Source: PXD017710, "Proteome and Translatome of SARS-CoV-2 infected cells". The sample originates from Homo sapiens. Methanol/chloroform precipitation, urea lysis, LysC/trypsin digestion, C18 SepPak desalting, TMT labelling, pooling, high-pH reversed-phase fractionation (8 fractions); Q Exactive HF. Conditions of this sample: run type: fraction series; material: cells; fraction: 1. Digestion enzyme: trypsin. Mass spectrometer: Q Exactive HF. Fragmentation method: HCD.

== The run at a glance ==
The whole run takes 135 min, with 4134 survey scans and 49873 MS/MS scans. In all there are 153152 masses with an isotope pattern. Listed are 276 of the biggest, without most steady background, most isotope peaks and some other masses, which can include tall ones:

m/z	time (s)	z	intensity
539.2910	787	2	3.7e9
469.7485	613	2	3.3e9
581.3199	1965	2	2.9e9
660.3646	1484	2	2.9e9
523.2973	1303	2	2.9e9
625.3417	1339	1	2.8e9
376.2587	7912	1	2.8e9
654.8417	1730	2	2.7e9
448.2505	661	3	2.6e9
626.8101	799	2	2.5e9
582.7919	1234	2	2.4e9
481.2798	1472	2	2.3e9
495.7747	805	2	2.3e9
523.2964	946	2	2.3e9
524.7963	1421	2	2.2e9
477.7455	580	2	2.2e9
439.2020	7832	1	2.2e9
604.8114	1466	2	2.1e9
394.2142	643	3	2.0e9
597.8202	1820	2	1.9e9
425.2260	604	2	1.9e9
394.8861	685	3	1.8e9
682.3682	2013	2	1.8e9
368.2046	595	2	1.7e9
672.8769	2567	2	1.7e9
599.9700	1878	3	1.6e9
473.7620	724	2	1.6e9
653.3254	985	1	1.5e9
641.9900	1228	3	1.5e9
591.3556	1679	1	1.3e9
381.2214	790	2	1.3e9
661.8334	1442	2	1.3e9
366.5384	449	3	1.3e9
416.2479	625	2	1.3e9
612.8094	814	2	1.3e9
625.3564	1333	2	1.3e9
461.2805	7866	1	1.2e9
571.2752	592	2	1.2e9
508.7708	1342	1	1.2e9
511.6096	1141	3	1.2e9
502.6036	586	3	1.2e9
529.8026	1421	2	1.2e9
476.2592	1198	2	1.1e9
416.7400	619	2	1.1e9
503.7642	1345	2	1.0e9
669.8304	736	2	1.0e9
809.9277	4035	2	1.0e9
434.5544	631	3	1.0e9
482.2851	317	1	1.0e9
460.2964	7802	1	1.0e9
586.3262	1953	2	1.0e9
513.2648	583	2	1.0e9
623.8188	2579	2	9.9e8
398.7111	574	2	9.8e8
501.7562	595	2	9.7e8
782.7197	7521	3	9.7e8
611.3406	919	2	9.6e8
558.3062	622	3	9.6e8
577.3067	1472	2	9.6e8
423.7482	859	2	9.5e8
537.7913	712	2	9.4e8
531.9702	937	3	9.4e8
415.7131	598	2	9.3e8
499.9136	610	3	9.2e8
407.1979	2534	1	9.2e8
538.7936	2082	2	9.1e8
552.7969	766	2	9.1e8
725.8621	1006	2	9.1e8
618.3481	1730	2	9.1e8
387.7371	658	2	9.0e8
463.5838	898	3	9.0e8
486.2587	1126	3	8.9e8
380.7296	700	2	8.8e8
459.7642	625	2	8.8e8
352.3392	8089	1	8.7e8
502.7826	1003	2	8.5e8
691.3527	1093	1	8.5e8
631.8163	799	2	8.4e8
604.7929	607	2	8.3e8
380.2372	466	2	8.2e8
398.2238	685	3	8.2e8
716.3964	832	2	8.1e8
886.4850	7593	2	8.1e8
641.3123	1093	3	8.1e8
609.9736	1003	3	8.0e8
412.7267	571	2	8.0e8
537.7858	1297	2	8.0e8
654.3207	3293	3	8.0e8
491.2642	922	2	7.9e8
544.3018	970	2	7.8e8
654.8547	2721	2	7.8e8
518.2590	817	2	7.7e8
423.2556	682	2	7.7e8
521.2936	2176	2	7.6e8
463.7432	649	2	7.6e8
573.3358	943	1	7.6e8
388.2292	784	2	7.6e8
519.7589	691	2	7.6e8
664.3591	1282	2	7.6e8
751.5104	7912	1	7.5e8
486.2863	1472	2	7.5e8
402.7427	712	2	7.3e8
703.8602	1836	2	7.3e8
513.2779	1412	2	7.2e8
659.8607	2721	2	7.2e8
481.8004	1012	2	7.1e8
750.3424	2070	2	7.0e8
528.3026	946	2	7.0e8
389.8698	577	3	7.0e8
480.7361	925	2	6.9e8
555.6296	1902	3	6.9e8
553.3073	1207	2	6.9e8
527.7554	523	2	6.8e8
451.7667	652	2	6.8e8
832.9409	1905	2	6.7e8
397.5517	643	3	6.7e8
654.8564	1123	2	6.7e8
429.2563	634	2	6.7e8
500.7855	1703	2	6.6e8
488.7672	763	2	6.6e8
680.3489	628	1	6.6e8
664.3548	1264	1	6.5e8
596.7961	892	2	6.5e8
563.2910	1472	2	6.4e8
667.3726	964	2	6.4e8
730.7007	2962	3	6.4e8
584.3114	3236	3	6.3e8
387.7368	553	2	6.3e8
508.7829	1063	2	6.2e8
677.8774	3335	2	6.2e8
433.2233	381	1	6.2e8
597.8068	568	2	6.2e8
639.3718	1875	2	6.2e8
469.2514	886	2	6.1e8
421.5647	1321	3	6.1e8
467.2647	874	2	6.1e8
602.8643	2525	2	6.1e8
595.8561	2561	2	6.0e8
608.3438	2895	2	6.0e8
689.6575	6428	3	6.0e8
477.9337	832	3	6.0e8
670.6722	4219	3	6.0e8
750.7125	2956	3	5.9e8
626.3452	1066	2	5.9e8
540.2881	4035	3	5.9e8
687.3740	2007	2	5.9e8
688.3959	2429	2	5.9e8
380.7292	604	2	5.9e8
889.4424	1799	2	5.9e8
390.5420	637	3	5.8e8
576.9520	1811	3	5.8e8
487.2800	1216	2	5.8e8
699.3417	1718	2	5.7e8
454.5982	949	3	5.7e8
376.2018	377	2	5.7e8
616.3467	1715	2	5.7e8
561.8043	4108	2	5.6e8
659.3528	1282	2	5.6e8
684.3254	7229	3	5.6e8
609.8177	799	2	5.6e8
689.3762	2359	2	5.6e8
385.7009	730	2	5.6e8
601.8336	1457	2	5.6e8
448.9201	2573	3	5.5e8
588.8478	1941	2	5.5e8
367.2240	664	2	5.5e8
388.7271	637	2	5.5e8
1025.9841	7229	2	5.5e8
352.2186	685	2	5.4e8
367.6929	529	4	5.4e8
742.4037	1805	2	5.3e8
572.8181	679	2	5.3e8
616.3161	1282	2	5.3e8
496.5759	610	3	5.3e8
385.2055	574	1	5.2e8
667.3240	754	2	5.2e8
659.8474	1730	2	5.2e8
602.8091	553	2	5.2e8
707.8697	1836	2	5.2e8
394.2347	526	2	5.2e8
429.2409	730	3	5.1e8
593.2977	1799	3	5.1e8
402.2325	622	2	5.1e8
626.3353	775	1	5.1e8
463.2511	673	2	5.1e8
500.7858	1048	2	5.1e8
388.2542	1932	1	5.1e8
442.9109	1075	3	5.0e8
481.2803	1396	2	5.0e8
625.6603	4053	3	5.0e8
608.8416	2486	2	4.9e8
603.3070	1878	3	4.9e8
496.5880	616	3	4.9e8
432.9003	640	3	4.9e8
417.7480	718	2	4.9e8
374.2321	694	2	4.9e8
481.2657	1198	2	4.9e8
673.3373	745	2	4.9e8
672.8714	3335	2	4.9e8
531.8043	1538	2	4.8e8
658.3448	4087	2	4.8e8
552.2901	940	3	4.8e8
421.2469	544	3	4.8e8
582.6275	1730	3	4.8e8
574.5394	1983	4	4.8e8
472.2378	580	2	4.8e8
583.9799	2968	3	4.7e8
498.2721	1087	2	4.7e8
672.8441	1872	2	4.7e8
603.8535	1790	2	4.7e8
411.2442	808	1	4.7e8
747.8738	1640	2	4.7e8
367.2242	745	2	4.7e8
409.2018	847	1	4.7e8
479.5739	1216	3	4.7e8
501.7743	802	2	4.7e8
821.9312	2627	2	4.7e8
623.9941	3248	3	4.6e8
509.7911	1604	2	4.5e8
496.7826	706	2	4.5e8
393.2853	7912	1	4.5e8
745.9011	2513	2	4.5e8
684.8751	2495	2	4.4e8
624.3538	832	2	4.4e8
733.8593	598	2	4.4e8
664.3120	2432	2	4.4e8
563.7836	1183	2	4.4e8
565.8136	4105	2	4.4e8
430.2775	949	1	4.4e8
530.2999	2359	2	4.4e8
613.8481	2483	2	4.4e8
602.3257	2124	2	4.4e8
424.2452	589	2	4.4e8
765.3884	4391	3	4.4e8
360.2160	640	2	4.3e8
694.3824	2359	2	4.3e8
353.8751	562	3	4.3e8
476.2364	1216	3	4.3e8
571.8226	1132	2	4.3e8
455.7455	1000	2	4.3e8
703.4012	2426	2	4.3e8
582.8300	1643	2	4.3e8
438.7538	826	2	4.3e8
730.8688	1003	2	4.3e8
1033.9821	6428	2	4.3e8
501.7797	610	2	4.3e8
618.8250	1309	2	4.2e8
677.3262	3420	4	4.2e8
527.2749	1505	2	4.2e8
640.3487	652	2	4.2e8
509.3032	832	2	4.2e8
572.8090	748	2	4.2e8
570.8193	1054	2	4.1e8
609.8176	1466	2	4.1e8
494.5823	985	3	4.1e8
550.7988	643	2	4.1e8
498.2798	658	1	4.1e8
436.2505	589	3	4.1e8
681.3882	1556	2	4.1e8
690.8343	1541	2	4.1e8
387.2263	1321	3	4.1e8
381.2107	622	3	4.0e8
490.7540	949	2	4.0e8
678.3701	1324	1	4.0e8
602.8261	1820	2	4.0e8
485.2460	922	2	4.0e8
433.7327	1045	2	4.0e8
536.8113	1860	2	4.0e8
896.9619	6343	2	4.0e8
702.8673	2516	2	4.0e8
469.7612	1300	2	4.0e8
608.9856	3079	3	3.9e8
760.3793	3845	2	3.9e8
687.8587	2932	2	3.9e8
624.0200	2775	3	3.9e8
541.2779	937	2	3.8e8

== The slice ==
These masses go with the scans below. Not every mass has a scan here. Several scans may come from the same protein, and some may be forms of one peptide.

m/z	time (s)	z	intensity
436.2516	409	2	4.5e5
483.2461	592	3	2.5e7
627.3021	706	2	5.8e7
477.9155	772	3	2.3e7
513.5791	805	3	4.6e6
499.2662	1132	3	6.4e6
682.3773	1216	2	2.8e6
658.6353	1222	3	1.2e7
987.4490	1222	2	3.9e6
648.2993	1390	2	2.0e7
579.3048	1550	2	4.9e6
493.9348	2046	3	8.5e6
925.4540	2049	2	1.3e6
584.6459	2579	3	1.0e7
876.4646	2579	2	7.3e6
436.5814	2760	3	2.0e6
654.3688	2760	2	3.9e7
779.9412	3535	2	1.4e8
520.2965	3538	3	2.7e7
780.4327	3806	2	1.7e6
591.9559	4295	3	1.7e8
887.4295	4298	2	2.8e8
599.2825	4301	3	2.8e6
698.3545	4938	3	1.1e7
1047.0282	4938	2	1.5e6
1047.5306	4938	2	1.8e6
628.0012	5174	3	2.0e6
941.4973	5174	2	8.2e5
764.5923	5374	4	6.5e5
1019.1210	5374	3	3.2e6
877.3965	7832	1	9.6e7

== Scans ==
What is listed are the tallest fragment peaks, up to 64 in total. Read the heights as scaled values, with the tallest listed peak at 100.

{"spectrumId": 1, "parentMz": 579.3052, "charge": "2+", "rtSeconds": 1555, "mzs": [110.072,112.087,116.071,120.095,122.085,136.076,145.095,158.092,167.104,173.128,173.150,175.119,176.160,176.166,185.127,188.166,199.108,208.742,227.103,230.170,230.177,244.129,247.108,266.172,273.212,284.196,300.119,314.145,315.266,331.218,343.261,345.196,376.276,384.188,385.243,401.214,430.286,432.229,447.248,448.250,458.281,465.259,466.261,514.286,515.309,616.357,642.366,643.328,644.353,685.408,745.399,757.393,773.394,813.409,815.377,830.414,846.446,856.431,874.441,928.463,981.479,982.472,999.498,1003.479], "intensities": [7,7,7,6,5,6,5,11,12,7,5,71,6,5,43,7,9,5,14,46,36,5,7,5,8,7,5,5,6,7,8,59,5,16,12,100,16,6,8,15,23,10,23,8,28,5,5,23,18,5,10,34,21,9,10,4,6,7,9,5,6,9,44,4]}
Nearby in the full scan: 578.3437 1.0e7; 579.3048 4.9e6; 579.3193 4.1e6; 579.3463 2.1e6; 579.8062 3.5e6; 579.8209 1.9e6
What each peak is: 175.119 y1 +R, 401.214 y3 +PE, 813.409 y7, 345.196 b1 +(+229.16)-D, 458.281 b2 +L, 642.366 b4 +PS, 757.393 b5 +D, 158.092 y1-NH3, 384.188 y3-NH3, 430.286 a2, 300.119 int. PSD, 112.087 imm(R-NH3), 230.170 tag ion
ID: (+229.16)-DLPSDPER (prob. 99%)

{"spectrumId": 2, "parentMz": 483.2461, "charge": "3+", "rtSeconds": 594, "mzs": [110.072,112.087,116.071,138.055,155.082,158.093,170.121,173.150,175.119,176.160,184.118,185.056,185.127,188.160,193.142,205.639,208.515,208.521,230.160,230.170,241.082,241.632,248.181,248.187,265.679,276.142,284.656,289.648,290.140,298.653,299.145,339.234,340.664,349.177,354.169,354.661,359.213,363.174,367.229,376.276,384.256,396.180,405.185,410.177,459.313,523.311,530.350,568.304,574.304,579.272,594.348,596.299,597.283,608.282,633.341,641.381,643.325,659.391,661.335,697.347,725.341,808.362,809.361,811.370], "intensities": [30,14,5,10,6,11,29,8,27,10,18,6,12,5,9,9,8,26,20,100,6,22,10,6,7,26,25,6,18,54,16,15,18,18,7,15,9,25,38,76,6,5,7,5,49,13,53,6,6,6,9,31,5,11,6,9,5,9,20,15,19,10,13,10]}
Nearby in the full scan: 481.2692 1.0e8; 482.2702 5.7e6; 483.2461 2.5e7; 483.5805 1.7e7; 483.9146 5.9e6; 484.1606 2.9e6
What each peak is: 376.276 y1 +K(+229.16), 523.311 y2 +M(+15.99), 594.348 y3 +A, 367.229 b1 +(+229.16)-H, 184.118 b1 2+, 241.632 b2 2+ +D, 596.299 b3 +N, 298.653 b3 2+, 725.341 b4 +E, 363.174 b4 2+, 459.313 y2-CH4SO, 530.350 y3-CH4SO, 659.391 y4-CH4SO, 579.272 b3-NH3, 289.648 b3-H2O 2+, 290.140 b3-NH3 2+, 354.169 b4-H2O 2+, 354.661 b4-NH3 2+, 339.234 a1, 568.304 a3, 697.347 a4, 110.072 imm(H), 230.170 tag ion
ID: (+229.16)-HDNEEAM(+15.99)K(+229.16) (prob. 99%)

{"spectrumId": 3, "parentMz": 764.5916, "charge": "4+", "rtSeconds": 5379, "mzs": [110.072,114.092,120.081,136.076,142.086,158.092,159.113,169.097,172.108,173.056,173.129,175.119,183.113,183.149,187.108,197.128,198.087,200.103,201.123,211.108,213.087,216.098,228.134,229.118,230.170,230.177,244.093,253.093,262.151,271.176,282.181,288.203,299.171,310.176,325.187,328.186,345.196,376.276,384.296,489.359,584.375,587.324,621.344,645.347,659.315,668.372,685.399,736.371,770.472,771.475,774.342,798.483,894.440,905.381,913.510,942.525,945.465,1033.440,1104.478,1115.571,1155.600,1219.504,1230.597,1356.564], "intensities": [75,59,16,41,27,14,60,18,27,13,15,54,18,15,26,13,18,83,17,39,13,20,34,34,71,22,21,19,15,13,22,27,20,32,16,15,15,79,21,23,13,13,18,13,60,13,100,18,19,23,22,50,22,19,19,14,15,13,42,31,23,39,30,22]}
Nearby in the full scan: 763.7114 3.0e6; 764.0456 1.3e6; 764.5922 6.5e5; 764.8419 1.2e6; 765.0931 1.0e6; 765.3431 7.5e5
What each peak is: 175.119 y1 +R, 659.315 y5, 774.342 y6 +D, 905.381 y7 +M, 1033.440 y8 +Q, 1104.478 y9 +A, 1219.504 y10 +D, 1356.564 y11 +H, 142.086 b1 +(+42.01)-V, 229.118 b2 +S, 328.186 b3 +V, 158.092 y1-NH3, 211.108 b2-H2O, 310.176 b3-H2O, 114.092 a1, 201.123 a2, 110.072 imm(H), 136.076 imm(Y)
ID: (+42.01)-VSVINTVDTSHEDM(+15.99)IHDAQMDYYGTR (prob. 90%)

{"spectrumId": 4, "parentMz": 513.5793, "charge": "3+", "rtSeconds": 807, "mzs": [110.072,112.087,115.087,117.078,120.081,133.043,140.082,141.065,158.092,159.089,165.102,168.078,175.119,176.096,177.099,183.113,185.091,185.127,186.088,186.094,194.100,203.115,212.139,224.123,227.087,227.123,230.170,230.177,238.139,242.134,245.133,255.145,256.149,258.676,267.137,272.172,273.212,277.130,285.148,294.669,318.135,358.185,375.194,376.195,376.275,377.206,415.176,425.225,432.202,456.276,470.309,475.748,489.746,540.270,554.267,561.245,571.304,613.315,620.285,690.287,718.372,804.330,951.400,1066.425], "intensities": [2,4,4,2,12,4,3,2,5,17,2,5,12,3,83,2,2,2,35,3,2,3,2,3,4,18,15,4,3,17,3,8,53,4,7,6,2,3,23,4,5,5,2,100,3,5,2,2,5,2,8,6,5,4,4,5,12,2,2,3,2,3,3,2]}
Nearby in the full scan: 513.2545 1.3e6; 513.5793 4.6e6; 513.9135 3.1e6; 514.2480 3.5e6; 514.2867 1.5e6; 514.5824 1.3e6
What each peak is: 175.119 y1 +R, 272.172 y2 +P, 432.202 y3 +C(+57.02), 561.245 y4 +E, 690.287 y5 +E, 804.330 y6 +N, 951.400 y7 +F, 1066.425 y8 +D, 294.669 b3 2+ +(+229.16)-SRD, 425.225 b5 2+ +FN, 489.746 b6 2+ +E, 554.267 b7 2+ +E, 158.092 y1-NH3, 255.145 y2-NH3, 415.176 y3-NH3, 456.276 b2-NH3, 571.304 b3-NH3, 718.372 b4-NH3, 112.087 imm(R-NH3), 120.081 imm(F), 133.043 imm(C(cam)), 230.170 tag ion
ID: (+229.16)-SRDFNEEC(+57.02)PR (prob. 99%)

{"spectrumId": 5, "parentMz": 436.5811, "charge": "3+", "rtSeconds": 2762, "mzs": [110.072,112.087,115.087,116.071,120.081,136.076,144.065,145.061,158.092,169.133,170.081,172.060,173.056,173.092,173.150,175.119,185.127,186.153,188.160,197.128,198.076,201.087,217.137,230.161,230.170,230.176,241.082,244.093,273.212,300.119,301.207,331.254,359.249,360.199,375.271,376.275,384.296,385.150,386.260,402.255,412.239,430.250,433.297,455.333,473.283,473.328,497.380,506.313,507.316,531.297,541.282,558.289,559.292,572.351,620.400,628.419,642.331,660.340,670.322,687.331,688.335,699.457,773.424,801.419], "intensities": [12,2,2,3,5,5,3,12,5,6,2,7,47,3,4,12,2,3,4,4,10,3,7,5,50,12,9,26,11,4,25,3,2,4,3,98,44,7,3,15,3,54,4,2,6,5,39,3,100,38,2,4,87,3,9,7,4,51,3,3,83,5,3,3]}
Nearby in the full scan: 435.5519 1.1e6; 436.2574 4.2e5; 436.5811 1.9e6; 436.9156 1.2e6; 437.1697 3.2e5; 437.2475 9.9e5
What each peak is: 376.275 y1 +K(+229.16), 507.316 y2 +M, 620.400 y3 +I, 301.207 b1 +(+229.16)-A, 430.250 b2 +E, 559.292 b3 +E, 688.335 b4 +E, 801.419 b5 +I, 359.249 y1-NH3, 412.239 b2-H2O, 541.282 b3-H2O, 670.322 b4-H2O, 273.212 a1, 402.255 a2, 531.297 a3, 660.340 a4, 773.424 a5, 230.170 tag ion
ID: (+229.16)-AEEEIMK(+229.16) (prob. 99%)

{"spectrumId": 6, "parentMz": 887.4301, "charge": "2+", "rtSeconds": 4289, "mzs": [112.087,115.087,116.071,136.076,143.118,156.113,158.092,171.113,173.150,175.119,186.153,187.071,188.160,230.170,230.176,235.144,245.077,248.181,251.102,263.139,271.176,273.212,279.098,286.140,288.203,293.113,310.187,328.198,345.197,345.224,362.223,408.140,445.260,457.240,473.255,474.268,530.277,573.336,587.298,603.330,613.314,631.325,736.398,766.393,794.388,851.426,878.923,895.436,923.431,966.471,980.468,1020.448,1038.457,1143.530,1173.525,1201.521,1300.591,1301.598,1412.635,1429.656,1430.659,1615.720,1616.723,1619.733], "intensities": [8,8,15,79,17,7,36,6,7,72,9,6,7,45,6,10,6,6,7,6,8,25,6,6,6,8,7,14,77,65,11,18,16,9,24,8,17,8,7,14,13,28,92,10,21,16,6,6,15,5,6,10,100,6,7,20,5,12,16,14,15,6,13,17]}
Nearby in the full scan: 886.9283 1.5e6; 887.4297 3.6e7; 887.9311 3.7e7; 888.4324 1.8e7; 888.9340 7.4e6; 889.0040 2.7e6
What each peak is: 175.119 y1 +R, 288.203 y2 +L, 345.224 y3 +G, 474.268 y4 +E, 573.336 y5 +V, 736.398 y6 +Y, 851.426 y7 +D, 980.468 y8 +E, 1143.530 y9 +Y, 1301.598 y11 +GT, 345.197 b1 +(+229.16)-D, 473.255 b2 +Q, 530.277 b3 +G, 631.325 b4 +T, 794.388 b5 +Y, 923.431 b6 +E, 1038.457 b7 +D, 1201.521 b8 +Y, 1300.591 b9 +V, 158.092 y1-NH3, 271.176 y2-NH3, 328.198 y3-NH3, 457.240 y4-NH3, 1412.635 y12-NH3, 613.314 b4-H2O, 1020.448 b7-H2O, 445.260 a2, 603.330 a4, 766.393 a5, 895.436 a6, 1173.525 a8, 143.118 int. GL-CO, 171.113 int. GL, 187.071 int. EG, 235.144 int. YV-CO, 245.077 int. ED, 251.102 int. DY-CO, 263.139 int. YV, 279.098 int. DY, 286.140 int. VEG, 293.113 int. YE, 408.140 int. YED, 112.087 imm(R-NH3), 136.076 imm(Y), 230.170 tag ion
ID: (+229.16)-DQGTYEDYVEGLR (prob. 99%)

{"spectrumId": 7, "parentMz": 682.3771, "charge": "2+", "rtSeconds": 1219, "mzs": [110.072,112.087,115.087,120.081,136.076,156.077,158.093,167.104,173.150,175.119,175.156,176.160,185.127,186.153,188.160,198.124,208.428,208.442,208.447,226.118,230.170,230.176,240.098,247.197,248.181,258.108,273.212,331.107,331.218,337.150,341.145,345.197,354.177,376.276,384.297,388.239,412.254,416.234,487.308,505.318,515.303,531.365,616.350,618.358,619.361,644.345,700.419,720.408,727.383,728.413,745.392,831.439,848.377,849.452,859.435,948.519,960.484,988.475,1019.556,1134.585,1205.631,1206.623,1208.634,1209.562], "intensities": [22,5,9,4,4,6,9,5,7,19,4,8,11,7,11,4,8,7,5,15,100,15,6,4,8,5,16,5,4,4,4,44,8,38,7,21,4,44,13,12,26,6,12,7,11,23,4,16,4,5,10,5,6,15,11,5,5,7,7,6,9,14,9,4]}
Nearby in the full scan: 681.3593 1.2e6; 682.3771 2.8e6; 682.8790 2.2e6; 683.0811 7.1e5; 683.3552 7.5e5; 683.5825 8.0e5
What each peak is: 376.276 y1 +K(+229.16), 505.318 y2 +E, 619.361 y3 +N, 720.408 y4 +T, 849.452 y5 +E, 948.519 y6 +V, 1019.556 y7 +A, 345.197 b1 +(+229.16)-D, 416.234 b2 +A, 515.303 b3 +V, 644.345 b4 +E, 745.392 b5 +T, 859.435 b6 +N, 988.475 b7 +E, 831.439 y5-H2O, 727.383 b5-H2O, 388.239 a2, 487.308 a3, 616.350 a4, 960.484 a7, 230.170 tag ion
ID: (+229.16)-DAVETNEK(+229.16) (prob. 99%)

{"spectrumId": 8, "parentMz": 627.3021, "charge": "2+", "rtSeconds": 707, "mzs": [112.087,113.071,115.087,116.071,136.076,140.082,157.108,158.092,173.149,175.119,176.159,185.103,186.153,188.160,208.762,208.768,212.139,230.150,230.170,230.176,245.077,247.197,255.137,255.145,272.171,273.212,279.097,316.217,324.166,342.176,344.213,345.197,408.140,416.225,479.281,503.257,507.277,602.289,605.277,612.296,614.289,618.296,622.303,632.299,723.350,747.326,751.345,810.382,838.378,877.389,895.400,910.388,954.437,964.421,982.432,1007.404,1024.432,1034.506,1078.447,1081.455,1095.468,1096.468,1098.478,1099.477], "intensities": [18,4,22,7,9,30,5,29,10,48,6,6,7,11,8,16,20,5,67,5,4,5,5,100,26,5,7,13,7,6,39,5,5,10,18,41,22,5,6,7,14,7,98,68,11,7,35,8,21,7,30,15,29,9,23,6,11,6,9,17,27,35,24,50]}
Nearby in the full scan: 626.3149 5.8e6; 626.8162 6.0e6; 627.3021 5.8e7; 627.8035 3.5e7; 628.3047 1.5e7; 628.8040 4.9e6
What each peak is: 175.119 y1 +R, 272.171 y2 +P, 416.225 y4 +GS, 503.257 y5 +S, 632.299 y6 +E, 747.326 y7 +D, 910.388 y8 +Y, 344.213 b1 +(+229.16)-N, 507.277 b2 +Y, 622.303 b3 +D, 751.345 b4 +E, 838.378 b5 +S, 895.400 b6 +G, 982.432 b7 +S, 157.108 y1-H2O, 158.092 y1-NH3, 255.145 y2-NH3, 342.176 y3-NH3, 614.289 y6-H2O, 605.277 b3-NH3, 877.389 b6-H2O, 964.421 b7-H2O, 316.217 a1, 479.281 a2, 723.350 a4, 810.382 a5, 954.437 a7, 618.296 precursor-H2O 2+, 245.077 int. DE, 279.097 int. YD, 408.140 int. YDE, 112.087 imm(R-NH3), 136.076 imm(Y), 230.170 tag ion
ID: (+229.16)-NYDESGSPR (prob. 99%)

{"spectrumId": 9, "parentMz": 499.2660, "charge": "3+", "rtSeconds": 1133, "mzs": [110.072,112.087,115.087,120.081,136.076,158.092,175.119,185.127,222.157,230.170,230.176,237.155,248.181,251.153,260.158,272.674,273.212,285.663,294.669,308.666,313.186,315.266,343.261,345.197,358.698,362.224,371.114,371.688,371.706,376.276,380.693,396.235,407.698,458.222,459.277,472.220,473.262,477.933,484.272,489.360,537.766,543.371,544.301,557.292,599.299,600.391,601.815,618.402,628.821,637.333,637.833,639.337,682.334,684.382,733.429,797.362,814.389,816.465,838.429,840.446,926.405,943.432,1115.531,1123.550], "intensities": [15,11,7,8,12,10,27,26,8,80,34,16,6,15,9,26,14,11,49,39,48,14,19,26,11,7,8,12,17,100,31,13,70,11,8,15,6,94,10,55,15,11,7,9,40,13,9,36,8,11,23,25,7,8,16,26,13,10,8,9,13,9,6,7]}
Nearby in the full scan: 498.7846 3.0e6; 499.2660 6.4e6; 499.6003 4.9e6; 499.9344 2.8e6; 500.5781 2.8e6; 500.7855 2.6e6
What each peak is: 376.276 y1 +K(+229.16), 489.360 y2 +L, 618.402 y3 +E, 733.429 y4 +D, 345.197 b1 +(+229.16)-D, 251.153 b2 2+ +R, 308.666 b3 2+ +D, 600.391 y3-H2O, 816.465 y5-CH4SO, 484.272 b2-NH3, 599.299 b3-NH3, 814.389 b5-CH4SO, 943.432 b6-CH4SO, 477.933 precursor-CH4SO 3+, 112.087 imm(R-NH3), 230.170 tag ion
ID: (+229.16)-DRDM(+15.99)DELK(+229.16) (prob. 99%)

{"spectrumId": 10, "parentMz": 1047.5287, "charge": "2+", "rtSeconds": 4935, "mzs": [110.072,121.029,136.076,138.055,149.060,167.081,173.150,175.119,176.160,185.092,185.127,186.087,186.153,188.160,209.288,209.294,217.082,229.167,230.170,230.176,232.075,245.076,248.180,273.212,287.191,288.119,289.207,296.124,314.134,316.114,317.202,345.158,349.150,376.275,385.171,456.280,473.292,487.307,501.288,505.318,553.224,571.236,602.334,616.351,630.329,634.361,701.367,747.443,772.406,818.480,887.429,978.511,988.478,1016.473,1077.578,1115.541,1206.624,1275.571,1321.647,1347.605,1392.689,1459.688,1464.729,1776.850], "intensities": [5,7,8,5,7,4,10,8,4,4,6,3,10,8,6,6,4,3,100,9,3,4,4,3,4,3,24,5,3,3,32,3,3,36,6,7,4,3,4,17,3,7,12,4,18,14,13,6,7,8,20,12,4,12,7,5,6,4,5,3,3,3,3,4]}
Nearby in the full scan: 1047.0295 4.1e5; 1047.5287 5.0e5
What each peak is: 376.275 y1 +K(+229.16), 505.318 y2 +E, 634.361 y3 +E, 747.443 y4 +L, 818.480 y5 +A, 978.511 y6 +C(+57.02), 1077.578 y7 +V, 1206.624 y8 +E, 1321.647 y9 +D, 1392.689 y10 +A, 1776.850 y14, 317.202 b1 +(+229.16)-S, 501.288 b3 +PS, 630.329 b4 +E, 701.367 b5 +A, 772.406 b6 +A, 887.429 b7 +D, 1016.473 b8 +E, 1115.541 b9 +V, 1275.571 b10 +C(+57.02), 1459.688 b12 +AL, 487.307 y2-H2O, 616.351 y3-H2O, 289.207 a1, 473.292 a3, 602.334 a4, 988.478 a8, 167.081 int. PS-H2O, 185.092 int. PS, 185.127 int. AL, 217.082 int. SE, 232.075 int. C(+57.02)A, 245.076 int. DE, 288.119 int. SEA, 296.124 int. PSE-H2O, 314.134 int. PSE, 316.114 int. ADE, 345.158 int. C(+57.02)AL, 385.171 int. PSEA, 571.236 int. PSEAAD, 230.170 tag ion
ID: (+229.16)-SPSEAADEVC(+57.02)ALEEK(+229.16) as its M+1 isotope (prob. 99%)

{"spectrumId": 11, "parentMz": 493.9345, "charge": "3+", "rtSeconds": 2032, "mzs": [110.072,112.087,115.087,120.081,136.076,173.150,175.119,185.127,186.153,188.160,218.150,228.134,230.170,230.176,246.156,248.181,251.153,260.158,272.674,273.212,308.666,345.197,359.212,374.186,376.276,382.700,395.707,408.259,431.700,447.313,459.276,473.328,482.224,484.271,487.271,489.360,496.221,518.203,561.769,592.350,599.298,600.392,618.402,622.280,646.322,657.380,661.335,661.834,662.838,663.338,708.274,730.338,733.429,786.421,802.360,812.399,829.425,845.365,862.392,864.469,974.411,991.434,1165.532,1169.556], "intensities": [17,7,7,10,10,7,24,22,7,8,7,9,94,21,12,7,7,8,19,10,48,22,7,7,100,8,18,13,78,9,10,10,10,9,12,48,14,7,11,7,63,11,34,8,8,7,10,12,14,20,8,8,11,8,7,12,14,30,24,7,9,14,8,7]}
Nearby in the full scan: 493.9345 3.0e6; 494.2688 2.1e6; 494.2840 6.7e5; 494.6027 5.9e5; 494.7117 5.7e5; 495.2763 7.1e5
Compared with scan 9, the neutral mass is about 15.99 Da lighter. The peaks in common include that scan's b1, b2 2+, b3 2+, y1, y2, y3 and y4.
What each peak is: 376.276 y1 +K(+229.16), 489.360 y2 +L, 618.402 y3 +E, 733.429 y4 +D, 864.469 y5 +M, 345.197 b1 +(+229.16)-D, 251.153 b2 2+ +R, 308.666 b3 2+ +D, 374.186 b4 2+ +M, 862.392 b5 +D, 431.700 b5 2+, 991.434 b6 +E, 496.221 b6 2+, 600.392 y3-H2O, 484.271 b2-NH3, 599.298 b3-NH3, 730.338 b4-NH3, 845.365 b5-NH3, 974.411 b6-NH3, 518.203 int. RDMD, 112.087 imm(R-NH3), 230.170 tag ion
ID: (+229.16)-DRDMDELK(+229.16) (prob. 99%)

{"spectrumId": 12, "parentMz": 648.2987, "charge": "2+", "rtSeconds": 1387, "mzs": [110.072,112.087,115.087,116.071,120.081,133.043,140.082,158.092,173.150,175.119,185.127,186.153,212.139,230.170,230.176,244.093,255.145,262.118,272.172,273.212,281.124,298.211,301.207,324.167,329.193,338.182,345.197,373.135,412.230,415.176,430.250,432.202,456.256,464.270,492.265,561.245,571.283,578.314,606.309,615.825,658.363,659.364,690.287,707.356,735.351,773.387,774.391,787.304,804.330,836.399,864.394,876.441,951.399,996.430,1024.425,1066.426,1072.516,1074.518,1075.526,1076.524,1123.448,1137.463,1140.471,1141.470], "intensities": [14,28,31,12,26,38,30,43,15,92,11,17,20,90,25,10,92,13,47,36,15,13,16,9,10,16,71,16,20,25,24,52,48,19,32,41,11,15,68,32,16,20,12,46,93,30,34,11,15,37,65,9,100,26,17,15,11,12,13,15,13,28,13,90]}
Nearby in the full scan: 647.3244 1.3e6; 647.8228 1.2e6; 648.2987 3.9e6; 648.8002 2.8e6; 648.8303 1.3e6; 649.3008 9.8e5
Relative to scan 4, this peptide measures about 243.13 Da lighter. Shared peaks include scan 4's y1, y2, y3, y4, y5, y6 and y7.
What each peak is: 175.119 y1 +R, 272.172 y2 +P, 432.202 y3 +C(+57.02), 561.245 y4 +E, 281.124 y4 2+, 690.287 y5 +E, 804.330 y6 +N, 951.399 y7 +F, 345.197 b1 +(+229.16)-D, 492.265 b2 +F, 606.309 b3 +N, 735.351 b4 +E, 864.394 b5 +E, 1024.425 b6 +C(+57.02), 158.092 y1-NH3, 255.145 y2-NH3, 415.176 y3-NH3, 787.304 y6-NH3, 464.270 a2, 578.314 a3, 707.356 a4, 836.399 a5, 996.430 a6, 244.093 int. NE, 262.118 int. FN, 373.135 int. NEE, 112.087 imm(R-NH3), 120.081 imm(F), 133.043 imm(C(cam)), 230.170 tag ion
ID: (+229.16)-DFNEEC(+57.02)PR (prob. 99%)

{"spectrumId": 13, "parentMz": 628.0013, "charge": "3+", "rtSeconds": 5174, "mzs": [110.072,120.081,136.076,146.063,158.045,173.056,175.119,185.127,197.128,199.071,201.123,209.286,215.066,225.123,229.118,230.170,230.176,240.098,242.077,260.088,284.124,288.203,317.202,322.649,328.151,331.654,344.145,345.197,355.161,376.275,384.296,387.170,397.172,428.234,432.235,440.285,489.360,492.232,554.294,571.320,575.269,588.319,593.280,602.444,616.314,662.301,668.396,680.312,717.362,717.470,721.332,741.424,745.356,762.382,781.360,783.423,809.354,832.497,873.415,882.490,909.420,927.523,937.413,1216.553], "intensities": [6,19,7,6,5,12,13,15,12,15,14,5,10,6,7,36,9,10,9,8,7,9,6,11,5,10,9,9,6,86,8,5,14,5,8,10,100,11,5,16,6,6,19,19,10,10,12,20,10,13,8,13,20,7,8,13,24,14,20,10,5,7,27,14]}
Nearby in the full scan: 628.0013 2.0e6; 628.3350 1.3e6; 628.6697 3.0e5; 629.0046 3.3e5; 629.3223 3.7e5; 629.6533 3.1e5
What each peak is: 376.275 y1 +K(+229.16), 489.360 y2 +L, 602.444 y3 +I, 717.470 y4 +D, 832.497 y5 +D, 345.197 b1 +(+229.16)-D, 492.232 b2 +M(+15.99), 593.280 b3 +T, 680.312 b4 +S, 809.354 b5 +E, 937.413 b6 +Q, 428.234 b2-CH4SO, 575.269 b3-H2O, 616.314 b4-CH4SO, 662.301 b4-H2O, 745.356 b5-CH4SO, 873.415 b6-CH4SO, 1216.553 b9-CH4SO, 317.202 a1, 781.360 a5, 909.420 a6, 201.123 int. LD-CO, 229.118 int. LD, 344.145 int. LDD, 230.170 tag ion
ID: (+229.16)-DM(+15.99)TSEQLDDILK(+229.16) (prob. 99%)

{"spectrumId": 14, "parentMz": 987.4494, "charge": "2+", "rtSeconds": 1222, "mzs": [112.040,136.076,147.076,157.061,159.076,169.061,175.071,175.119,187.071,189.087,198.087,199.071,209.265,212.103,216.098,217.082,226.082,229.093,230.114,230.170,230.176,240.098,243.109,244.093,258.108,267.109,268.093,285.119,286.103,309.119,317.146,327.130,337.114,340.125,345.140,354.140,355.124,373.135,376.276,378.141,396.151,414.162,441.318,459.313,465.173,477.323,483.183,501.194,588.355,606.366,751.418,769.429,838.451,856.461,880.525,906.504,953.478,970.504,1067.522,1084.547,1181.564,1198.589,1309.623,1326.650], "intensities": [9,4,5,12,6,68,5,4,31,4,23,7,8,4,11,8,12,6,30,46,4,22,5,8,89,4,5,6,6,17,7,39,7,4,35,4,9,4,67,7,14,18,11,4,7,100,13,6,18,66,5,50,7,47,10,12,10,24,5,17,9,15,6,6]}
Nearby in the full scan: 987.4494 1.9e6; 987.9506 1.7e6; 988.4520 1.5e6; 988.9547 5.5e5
What each peak is: 376.276 y1 +K(+229.16), 477.323 y2 +T, 606.366 y3 +E, 769.429 y4 +Y, 856.461 y5 +S, 970.504 y6 +N, 1084.547 y7 +N, 1198.589 y8 +N, 1326.650 y9 +Q, 187.071 b2 +(+42.01)-SG, 258.108 b3 +A, 345.140 b4 +S, 459.313 y2-H2O, 588.355 y3-H2O, 751.418 y4-H2O, 838.451 y5-H2O, 953.478 y6-NH3, 1067.522 y7-NH3, 1181.564 y8-NH3, 1309.623 y9-NH3, 169.061 b2-H2O, 240.098 b3-H2O, 327.130 b4-H2O, 414.162 b5-H2O, 501.194 b6-H2O, 159.076 a2, 230.114 a3, 317.146 a4, 147.076 int. SS-CO, 157.061 int. SS-H2O, 175.071 int. SS, 189.087 int. SE-CO, 198.087 int. GAS-H2O, 199.071 int. SE-H2O, 216.098 int. GAS, 217.082 int. SE, 229.093 int. NN, 243.109 int. QN, 136.076 imm(Y), 230.170 tag ion
ID: (+42.01)-SGASSSEQNNNSYETK(+229.16) (prob. 99%)

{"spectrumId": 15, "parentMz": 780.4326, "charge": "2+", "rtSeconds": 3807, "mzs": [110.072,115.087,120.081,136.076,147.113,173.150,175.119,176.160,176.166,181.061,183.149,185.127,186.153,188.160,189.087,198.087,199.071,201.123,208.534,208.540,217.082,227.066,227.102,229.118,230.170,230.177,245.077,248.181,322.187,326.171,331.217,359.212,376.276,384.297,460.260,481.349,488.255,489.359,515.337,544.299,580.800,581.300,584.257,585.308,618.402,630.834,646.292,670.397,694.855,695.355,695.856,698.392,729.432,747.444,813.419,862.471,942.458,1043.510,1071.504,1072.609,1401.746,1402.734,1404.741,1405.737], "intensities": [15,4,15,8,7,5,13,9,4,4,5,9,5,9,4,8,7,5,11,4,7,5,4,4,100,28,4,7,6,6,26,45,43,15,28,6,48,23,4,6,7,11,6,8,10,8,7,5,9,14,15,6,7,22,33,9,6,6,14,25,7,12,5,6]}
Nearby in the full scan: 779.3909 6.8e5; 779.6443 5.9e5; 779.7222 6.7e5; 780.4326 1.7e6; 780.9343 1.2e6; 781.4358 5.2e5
What each peak is: 376.276 y1 +K(+229.16), 489.359 y2 +L, 618.402 y3 +E, 747.444 y4 +E, 862.471 y5 +D, 1072.609 y7 +PL, 359.212 b1 +(+229.16)-E, 488.255 b2 +Q(+0.98), 585.308 b3 +P, 698.392 b4 +L, 813.419 b5 +D, 942.458 b6 +E, 1071.504 b7 +E, 729.432 y4-H2O, 331.217 a1, 460.260 a2, 670.397 a4, 1043.510 a7, 201.123 int. LD-CO, 217.082 int. DE-CO, 227.066 int. DE-H2O, 227.102 int. Q(+0.98)P, 229.118 int. LD, 245.077 int. DE, 326.171 int. PLD, 584.257 int. PLDEE, 230.170 tag ion
ID: (+229.16)-EQ(+0.98)PLDEELK(+229.16) (prob. 99%)

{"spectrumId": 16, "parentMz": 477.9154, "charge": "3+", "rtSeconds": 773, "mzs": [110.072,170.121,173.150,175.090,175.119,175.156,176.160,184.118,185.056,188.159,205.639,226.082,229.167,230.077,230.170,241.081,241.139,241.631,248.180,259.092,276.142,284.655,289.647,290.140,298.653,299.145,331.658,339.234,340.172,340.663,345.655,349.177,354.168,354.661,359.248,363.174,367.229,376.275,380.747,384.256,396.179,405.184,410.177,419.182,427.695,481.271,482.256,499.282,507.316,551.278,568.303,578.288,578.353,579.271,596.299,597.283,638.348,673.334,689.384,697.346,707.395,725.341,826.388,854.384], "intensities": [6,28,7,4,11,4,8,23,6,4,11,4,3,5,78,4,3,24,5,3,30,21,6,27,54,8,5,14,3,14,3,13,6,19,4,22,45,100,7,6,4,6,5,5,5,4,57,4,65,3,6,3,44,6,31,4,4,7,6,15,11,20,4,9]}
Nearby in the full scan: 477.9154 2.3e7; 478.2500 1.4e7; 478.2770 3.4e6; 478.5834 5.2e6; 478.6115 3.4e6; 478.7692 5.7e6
Against scan 2, this peptide measures about 15.99 Da lighter. Recurring here: that scan's b1, b1 2+, b2 2+, b3, b3 2+, b4, b4 2+ and y1. Moved by the same mass: that scan's y2 to 507.316, y3 to 578.353.
What each peak is: 376.275 y1 +K(+229.16), 507.316 y2 +M, 578.353 y3 +A, 707.395 y4 +E, 367.229 b1 +(+229.16)-H, 184.118 b1 2+, 482.256 b2 +D, 241.631 b2 2+, 596.299 b3 +N, 298.653 b3 2+, 725.341 b4 +E, 363.174 b4 2+, 854.384 b5 +E, 427.695 b5 2+, 359.248 y1-NH3, 689.384 y4-H2O, 578.288 b3-H2O, 579.271 b3-NH3, 289.647 b3-H2O 2+, 290.140 b3-NH3 2+, 354.168 b4-H2O 2+, 354.661 b4-NH3 2+, 419.182 b5-NH3 2+, 339.234 a1, 568.303 a3, 697.346 a4, 826.388 a5, 230.077 int. DN, 241.081 int. EE-H2O, 259.092 int. EE, 110.072 imm(H), 230.170 tag ion
ID: (+229.16)-HDNEEAMK(+229.16) (prob. 99%)

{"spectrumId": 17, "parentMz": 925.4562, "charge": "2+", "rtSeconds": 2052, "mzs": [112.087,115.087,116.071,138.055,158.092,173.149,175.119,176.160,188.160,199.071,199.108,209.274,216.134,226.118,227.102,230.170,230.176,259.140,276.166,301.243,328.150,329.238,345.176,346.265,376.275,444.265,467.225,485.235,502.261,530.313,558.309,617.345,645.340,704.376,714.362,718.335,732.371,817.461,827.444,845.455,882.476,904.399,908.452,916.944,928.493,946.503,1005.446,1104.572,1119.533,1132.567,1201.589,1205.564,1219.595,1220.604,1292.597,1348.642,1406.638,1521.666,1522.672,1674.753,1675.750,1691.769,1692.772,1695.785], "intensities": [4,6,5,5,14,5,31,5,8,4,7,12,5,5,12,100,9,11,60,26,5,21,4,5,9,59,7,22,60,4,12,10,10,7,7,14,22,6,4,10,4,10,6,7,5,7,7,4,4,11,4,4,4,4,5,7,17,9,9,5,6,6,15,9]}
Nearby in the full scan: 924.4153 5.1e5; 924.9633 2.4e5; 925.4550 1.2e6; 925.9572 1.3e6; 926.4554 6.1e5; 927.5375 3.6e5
What each peak is: 175.119 y1 +R, 276.166 y2 +T, 502.261 y4 +PQ(+0.98), 718.335 y6 +SE, 904.399 y8 +GE, 1005.446 y9 +T, 1205.564 y11 +SL, 1292.597 y12 +S, 1406.638 y13 +N, 1521.666 y14 +D, 329.238 b1 +(+229.16)-V, 444.265 b2 +D, 558.309 b3 +N, 645.340 b4 +S, 732.371 b5 +S, 845.455 b6 +L, 946.503 b7 +T, 1132.567 b9 +GE, 1219.595 b10 +S, 1348.642 b11 +E, 158.092 y1-NH3, 259.140 y2-NH3, 485.235 y4-NH3, 714.362 b5-H2O, 827.444 b6-H2O, 928.493 b7-H2O, 1201.589 b10-H2O, 301.243 a1, 530.313 a3, 617.345 a4, 704.376 a5, 817.461 a6, 1104.572 a9, 916.944 precursor-NH3 2+, 199.108 int. EP-CO, 227.102 int. EP, 328.150 int. PQ(+0.98)T, 112.087 imm(R-NH3), 230.170 tag ion, 1220.604 b10 iso1, 1522.672 y14 iso1
ID: (+229.16)-VDNSSLTGESEPQ(+0.98)TR (prob. 98%)

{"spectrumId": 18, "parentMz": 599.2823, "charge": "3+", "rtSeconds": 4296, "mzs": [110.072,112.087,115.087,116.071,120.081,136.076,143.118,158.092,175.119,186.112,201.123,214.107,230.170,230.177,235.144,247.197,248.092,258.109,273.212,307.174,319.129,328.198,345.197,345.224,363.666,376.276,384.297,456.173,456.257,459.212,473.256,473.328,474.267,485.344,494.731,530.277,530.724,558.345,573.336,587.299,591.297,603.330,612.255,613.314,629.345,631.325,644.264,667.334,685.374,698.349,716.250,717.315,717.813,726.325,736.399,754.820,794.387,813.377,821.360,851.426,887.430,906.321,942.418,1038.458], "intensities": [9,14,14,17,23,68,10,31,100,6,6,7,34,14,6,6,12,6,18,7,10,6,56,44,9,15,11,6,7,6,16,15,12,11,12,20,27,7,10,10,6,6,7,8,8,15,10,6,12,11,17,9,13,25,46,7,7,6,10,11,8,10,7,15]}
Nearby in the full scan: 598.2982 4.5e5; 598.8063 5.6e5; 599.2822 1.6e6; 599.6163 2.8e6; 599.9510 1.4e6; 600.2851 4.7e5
Relative to scan 6, the neutral mass is about 21.98 Da heavier. Recurring here: scan 6's b4, b5, y1, y3, y4, y5, y6 and y7.
What each peak is: 175.119 y1 +R, 345.224 y3 +GL, 474.267 y4 +E, 573.336 y5 +V, 736.399 y6 +Y, 851.426 y7 +D, 726.325 y12 2+, 345.197 b1 +(+229.16)-D, 473.256 b2 +Q, 530.277 b3 +G, 631.325 b4 +T, 794.387 b5 +Y, 158.092 y1-NH3, 328.198 y3-NH3, 456.257 y4-H2O, 717.315 y12-H2O 2+, 717.813 y12-NH3 2+, 613.314 b4-H2O, 603.330 a4, 112.087 imm(R-NH3), 136.076 imm(Y), 230.170 tag ion
ID: (+229.16)-DQGTYEDYVEGLR with a sodium ion in place of a proton (+21.982 Da) (unlocalised) (prob. 90%)

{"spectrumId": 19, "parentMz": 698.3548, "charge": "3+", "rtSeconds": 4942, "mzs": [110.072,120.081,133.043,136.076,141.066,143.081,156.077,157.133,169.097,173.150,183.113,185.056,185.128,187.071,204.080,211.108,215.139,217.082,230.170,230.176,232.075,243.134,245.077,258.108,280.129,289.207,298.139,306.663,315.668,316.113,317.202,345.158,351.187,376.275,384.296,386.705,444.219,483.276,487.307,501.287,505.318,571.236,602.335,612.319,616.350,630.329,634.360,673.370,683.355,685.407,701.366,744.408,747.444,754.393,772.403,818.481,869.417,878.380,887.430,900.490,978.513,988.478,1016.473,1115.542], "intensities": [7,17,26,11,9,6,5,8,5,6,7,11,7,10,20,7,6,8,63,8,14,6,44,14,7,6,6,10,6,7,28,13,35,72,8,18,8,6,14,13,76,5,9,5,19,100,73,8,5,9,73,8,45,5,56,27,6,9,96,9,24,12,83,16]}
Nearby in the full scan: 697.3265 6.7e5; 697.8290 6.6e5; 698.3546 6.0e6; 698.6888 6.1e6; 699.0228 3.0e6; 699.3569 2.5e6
What each peak is: 376.275 y1 +K(+229.16), 505.318 y2 +E, 634.360 y3 +E, 747.444 y4 +L, 818.481 y5 +A, 978.513 y6 +C(+57.02), 317.202 b1 +(+229.16)-S, 501.287 b3 +PS, 630.329 b4 +E, 701.366 b5 +A, 772.403 b6 +A, 887.430 b7 +D, 1016.473 b8 +E, 1115.542 b9 +V, 487.307 y2-H2O, 616.350 y3-H2O, 483.276 b3-H2O, 612.319 b4-H2O, 683.355 b5-H2O, 754.393 b6-H2O, 869.417 b7-H2O, 289.207 a1, 602.335 a4, 673.370 a5, 744.408 a6, 988.478 a8, 143.081 int. AA, 157.133 int. AL-CO, 185.128 int. AL, 187.071 int. AD, 204.080 int. C(+57.02)A-CO, 215.139 int. LE-CO, 217.082 int. SE, 232.075 int. C(+57.02)A, 243.134 int. LE, 245.077 int. DE, 258.108 int. AAD, 316.113 int. ADE, 345.158 int. C(+57.02)AL, 571.236 int. PSEAAD, 133.043 imm(C(cam)), 230.170 tag ion
ID: (+229.16)-SPSEAADEVC(+57.02)ALEEK(+229.16) (prob. 99%)

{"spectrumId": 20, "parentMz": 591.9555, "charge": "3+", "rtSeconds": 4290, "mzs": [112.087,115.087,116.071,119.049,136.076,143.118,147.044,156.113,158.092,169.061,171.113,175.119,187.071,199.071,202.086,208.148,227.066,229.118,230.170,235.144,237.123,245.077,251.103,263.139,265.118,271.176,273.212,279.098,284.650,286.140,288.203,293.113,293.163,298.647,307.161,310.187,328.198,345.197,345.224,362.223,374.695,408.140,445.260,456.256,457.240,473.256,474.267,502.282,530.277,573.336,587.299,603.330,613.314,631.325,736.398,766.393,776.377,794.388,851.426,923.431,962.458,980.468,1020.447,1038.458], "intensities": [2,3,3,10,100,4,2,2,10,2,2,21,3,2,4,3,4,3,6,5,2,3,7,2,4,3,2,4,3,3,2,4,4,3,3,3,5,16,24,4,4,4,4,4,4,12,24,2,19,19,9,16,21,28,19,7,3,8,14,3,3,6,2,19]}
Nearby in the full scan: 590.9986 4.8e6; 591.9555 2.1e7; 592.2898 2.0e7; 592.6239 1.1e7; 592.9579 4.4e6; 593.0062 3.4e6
Same neutral mass as scan 6, in a different charge state and at about the same time. Shared peaks include scan 6's y1, y2, y3, y4, y5, y6, y7 and y8.
What each peak is: 175.119 y1 +R, 288.203 y2 +L, 345.224 y3 +G, 474.267 y4 +E, 573.336 y5 +V, 736.398 y6 +Y, 851.426 y7 +D, 980.468 y8 +E, 345.197 b1 +(+229.16)-D, 473.256 b2 +Q, 530.277 b3 +G, 631.325 b4 +T, 794.388 b5 +Y, 923.431 b6 +E, 1038.458 b7 +D, 158.092 y1-NH3, 271.176 y2-NH3, 328.198 y3-NH3, 456.256 y4-H2O, 457.240 y4-NH3, 962.458 y8-H2O, 613.314 b4-H2O, 776.377 b5-H2O, 1020.447 b7-H2O, 445.260 a2, 502.282 a3, 603.330 a4, 766.393 a5, 143.118 int. GL-CO, 169.061 int. EG-H2O, 171.113 int. GL, 187.071 int. EG, 227.066 int. ED-H2O, 229.118 int. VE, 235.144 int. YV-CO, 237.123 int. TY-CO, 245.077 int. ED, 251.103 int. DY-CO, 263.139 int. YV, 265.118 int. TY, 279.098 int. DY, 286.140 int. VEG, 293.113 int. YE, 408.140 int. YED, 112.087 imm(R-NH3), 136.076 imm(Y), 230.170 tag ion
ID: (+229.16)-DQGTYEDYVEGLR (prob. 99%)

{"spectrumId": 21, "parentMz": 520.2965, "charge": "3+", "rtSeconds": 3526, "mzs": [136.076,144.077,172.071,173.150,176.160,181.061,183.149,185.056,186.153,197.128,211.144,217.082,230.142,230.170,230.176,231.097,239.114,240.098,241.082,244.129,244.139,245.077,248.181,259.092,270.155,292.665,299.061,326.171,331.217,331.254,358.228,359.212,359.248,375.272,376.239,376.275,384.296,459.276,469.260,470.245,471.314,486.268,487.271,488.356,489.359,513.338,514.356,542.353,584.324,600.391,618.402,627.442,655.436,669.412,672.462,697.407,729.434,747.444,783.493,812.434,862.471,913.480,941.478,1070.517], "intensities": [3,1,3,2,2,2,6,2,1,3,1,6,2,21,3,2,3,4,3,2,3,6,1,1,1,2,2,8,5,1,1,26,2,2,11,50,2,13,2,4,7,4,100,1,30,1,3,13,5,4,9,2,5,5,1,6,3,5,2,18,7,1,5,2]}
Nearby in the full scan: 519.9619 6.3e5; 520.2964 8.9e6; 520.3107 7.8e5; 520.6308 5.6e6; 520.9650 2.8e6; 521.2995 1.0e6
Compared with scan 15, the neutral mass is about 0.98 Da lighter. The peaks in common include scan 15's b1, y1, y2, y3, y4 and y5. Moved by the same mass: that scan's b2 to 487.271, b3 to 584.324, b4 to 697.407, b5 to 812.434, b6 to 941.478.
What each peak is: 376.275 y1 +K(+229.16), 489.359 y2 +L, 618.402 y3 +E, 747.444 y4 +E, 862.471 y5 +D, 359.212 b1 +(+229.16)-E, 487.271 b2 +Q, 584.324 b3 +P, 697.407 b4 +L, 812.434 b5 +D, 941.478 b6 +E, 1070.517 b7 +E, 359.248 y1-NH3, 600.391 y3-H2O, 729.434 y4-H2O, 469.260 b2-H2O, 470.245 b2-NH3, 331.217 a1, 459.276 a2, 669.412 a4, 913.480 a6, 183.149 int. PL-CO, 211.144 int. PL, 217.082 int. DE-CO, 231.097 int. EE-CO, 241.082 int. EE-H2O, 245.077 int. DE, 259.092 int. EE, 326.171 int. PLD, 230.170 tag ion
ID: (+229.16)-EQPLDEELK(+229.16) (prob. 99%)

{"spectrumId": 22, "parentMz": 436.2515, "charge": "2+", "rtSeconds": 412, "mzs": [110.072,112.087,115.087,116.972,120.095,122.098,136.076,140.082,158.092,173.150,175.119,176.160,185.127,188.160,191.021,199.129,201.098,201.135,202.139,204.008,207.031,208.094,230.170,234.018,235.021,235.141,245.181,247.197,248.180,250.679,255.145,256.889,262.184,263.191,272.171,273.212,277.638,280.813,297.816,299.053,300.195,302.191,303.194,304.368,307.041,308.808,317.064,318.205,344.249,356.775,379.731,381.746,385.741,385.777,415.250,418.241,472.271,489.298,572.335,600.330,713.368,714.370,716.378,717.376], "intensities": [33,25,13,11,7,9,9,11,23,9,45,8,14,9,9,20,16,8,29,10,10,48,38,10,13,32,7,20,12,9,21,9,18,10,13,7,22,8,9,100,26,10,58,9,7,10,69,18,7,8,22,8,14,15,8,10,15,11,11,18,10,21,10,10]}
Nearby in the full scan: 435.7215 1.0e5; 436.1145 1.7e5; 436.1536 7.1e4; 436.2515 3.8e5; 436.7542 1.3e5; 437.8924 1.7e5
What each peak is: 175.119 y1 +R, 272.171 y2 +P, 472.271 b3 +(+229.16)-GGQ, 600.330 b5 +AG, 158.092 y1-NH3, 255.145 y2-NH3, 572.335 a5, 112.087 imm(R-NH3), 230.170 tag ion
ID: (+229.16)-GGQAGPR (prob. 30%)

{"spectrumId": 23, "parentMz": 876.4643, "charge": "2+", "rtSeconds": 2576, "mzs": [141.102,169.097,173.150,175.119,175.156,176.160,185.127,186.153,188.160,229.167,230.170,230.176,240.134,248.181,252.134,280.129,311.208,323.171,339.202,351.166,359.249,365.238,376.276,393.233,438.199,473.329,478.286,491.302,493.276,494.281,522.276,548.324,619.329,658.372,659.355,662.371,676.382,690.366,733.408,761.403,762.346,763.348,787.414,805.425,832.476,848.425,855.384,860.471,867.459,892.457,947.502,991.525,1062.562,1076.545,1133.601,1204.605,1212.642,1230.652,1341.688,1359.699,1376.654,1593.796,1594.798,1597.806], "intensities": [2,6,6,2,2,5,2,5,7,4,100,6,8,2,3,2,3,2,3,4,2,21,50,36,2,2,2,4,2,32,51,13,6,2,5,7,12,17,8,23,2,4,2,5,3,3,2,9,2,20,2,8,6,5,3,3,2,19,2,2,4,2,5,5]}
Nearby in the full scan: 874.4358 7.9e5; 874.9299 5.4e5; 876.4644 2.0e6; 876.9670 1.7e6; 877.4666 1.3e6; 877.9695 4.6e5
What each peak is: 376.276 y1 +K(+229.16), 491.302 y2 +D, 548.324 y3 +G, 676.382 y4 +Q, 805.425 y5 +E, 892.457 y6 +S, 991.525 y7 +V, 1062.562 y8 +A, 1133.601 y9 +A, 1230.652 y10 +P, 1359.699 y11 +E, 393.233 b1 +(+229.16)-Y, 522.276 b2 +E, 619.329 b3 +P, 690.366 b4 +A, 761.403 b5 +A, 860.471 b6 +V, 947.502 b7 +S, 1076.545 b8 +E, 1204.605 b9 +Q, 1376.654 b11 +GD, 359.249 y1-NH3, 658.372 y4-H2O, 659.355 y4-NH3, 787.414 y5-H2O, 1212.642 y10-H2O, 1341.688 y11-H2O, 365.238 a1, 494.281 a2, 662.371 a4, 733.408 a5, 832.476 a6, 867.459 precursor-H2O 2+, 141.102 int. PA-CO, 169.097 int. PA, 240.134 int. PAA, 339.202 int. PAAV, 230.170 tag ion
ID: (+229.16)-YEPAAVSEQGDK(+229.16) (prob. 99%)

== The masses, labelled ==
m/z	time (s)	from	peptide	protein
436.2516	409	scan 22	(+229.16)-GGQAGPR (only a guess)	WDR18, if the peptide is right
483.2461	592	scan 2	(+229.16)-HDNEEAM(+15.99)K(+229.16)	PFKFB2
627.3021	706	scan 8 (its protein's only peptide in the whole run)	(+229.16)-NYDESGSPR	COPS2 (rests on one peptide)
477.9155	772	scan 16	(+229.16)-HDNEEAMK(+229.16)	PFKFB2
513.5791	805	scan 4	(+229.16)-SRDFNEEC(+57.02)PR	ILK
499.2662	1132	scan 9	(+229.16)-DRDM(+15.99)DELK(+229.16)	ATP1A1
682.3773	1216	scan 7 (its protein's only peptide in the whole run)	(+229.16)-DAVETNEK(+229.16)	BTAF1 (rests on one peptide)
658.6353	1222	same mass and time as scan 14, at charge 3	(+42.01)-SGASSSEQNNNSYETK(+229.16)	PFKFB2
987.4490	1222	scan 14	(+42.01)-SGASSSEQNNNSYETK(+229.16)	PFKFB2
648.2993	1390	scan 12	(+229.16)-DFNEEC(+57.02)PR	ILK
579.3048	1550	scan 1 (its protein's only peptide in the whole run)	(+229.16)-DLPSDPER	BUB1B (rests on one peptide)
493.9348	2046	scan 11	(+229.16)-DRDMDELK(+229.16)	ATP1A1
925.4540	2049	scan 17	(+229.16)-VDNSSLTGESEPQ(+0.98)TR	ATP1A1 (or a close relative)
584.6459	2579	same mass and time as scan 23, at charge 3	(+229.16)-YEPAAVSEQGDK(+229.16)	ATP1A1
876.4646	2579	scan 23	(+229.16)-YEPAAVSEQGDK(+229.16)	ATP1A1
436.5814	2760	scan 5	(+229.16)-AEEEIMK(+229.16)	IGF2BP3
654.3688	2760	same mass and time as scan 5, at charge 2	(+229.16)-AEEEIMK(+229.16)	IGF2BP3
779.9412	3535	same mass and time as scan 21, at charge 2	(+229.16)-EQPLDEELK(+229.16)	ATP1A1
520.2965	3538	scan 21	(+229.16)-EQPLDEELK(+229.16)	ATP1A1
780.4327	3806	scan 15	(+229.16)-EQ(+0.98)PLDEELK(+229.16)	ATP1A1
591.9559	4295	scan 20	(+229.16)-DQGTYEDYVEGLR	MYL6
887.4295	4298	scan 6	(+229.16)-DQGTYEDYVEGLR	MYL6
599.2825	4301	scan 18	(+229.16)-DQGTYEDYVEGLR with a sodium ion in place of a proton (+21.982 Da) (unlocalised)	MYL6
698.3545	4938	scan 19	(+229.16)-SPSEAADEVC(+57.02)ALEEK(+229.16)	RANBP3
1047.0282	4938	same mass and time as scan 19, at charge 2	(+229.16)-SPSEAADEVC(+57.02)ALEEK(+229.16)	RANBP3
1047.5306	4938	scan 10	(+229.16)-SPSEAADEVC(+57.02)ALEEK(+229.16) as its M+1 isotope	RANBP3
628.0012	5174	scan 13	(+229.16)-DM(+15.99)TSEQLDDILK(+229.16)	ATP1A1
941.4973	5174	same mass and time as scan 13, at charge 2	(+229.16)-DM(+15.99)TSEQLDDILK(+229.16)	ATP1A1
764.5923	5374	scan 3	(+42.01)-VSVINTVDTSHEDM(+15.99)IHDAQMDYYGTR	SEC13
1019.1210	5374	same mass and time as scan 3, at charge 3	(+42.01)-VSVINTVDTSHEDM(+15.99)IHDAQMDYYGTR	SEC13
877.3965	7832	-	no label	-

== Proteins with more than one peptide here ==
- Scans 2, 14 and 16: 2 peptides of 6-phosphofructo-2-kinase/fructose-2,6-bisphosphatase 2 (PFKFB2, O60825). These scans cover residues 2-17 and 93-100 of its 505 residues.
- Scans 4 and 12: 2 peptides of Scaffold protein ILK (ILK, Q13418). These scans cover residues 232-241 of its 452 residues.
- Scans 9, 11, 13, 15, 17, 21 and 23: 5 peptides of Sodium/potassium-transporting ATPase subunit alpha-1 (ATP1A1, P05023). These scans cover residues 10-21, 29-36, 213-227, 527-535 and 672-683 of its 1023 residues. 1 of the peptides could also come from a close relative.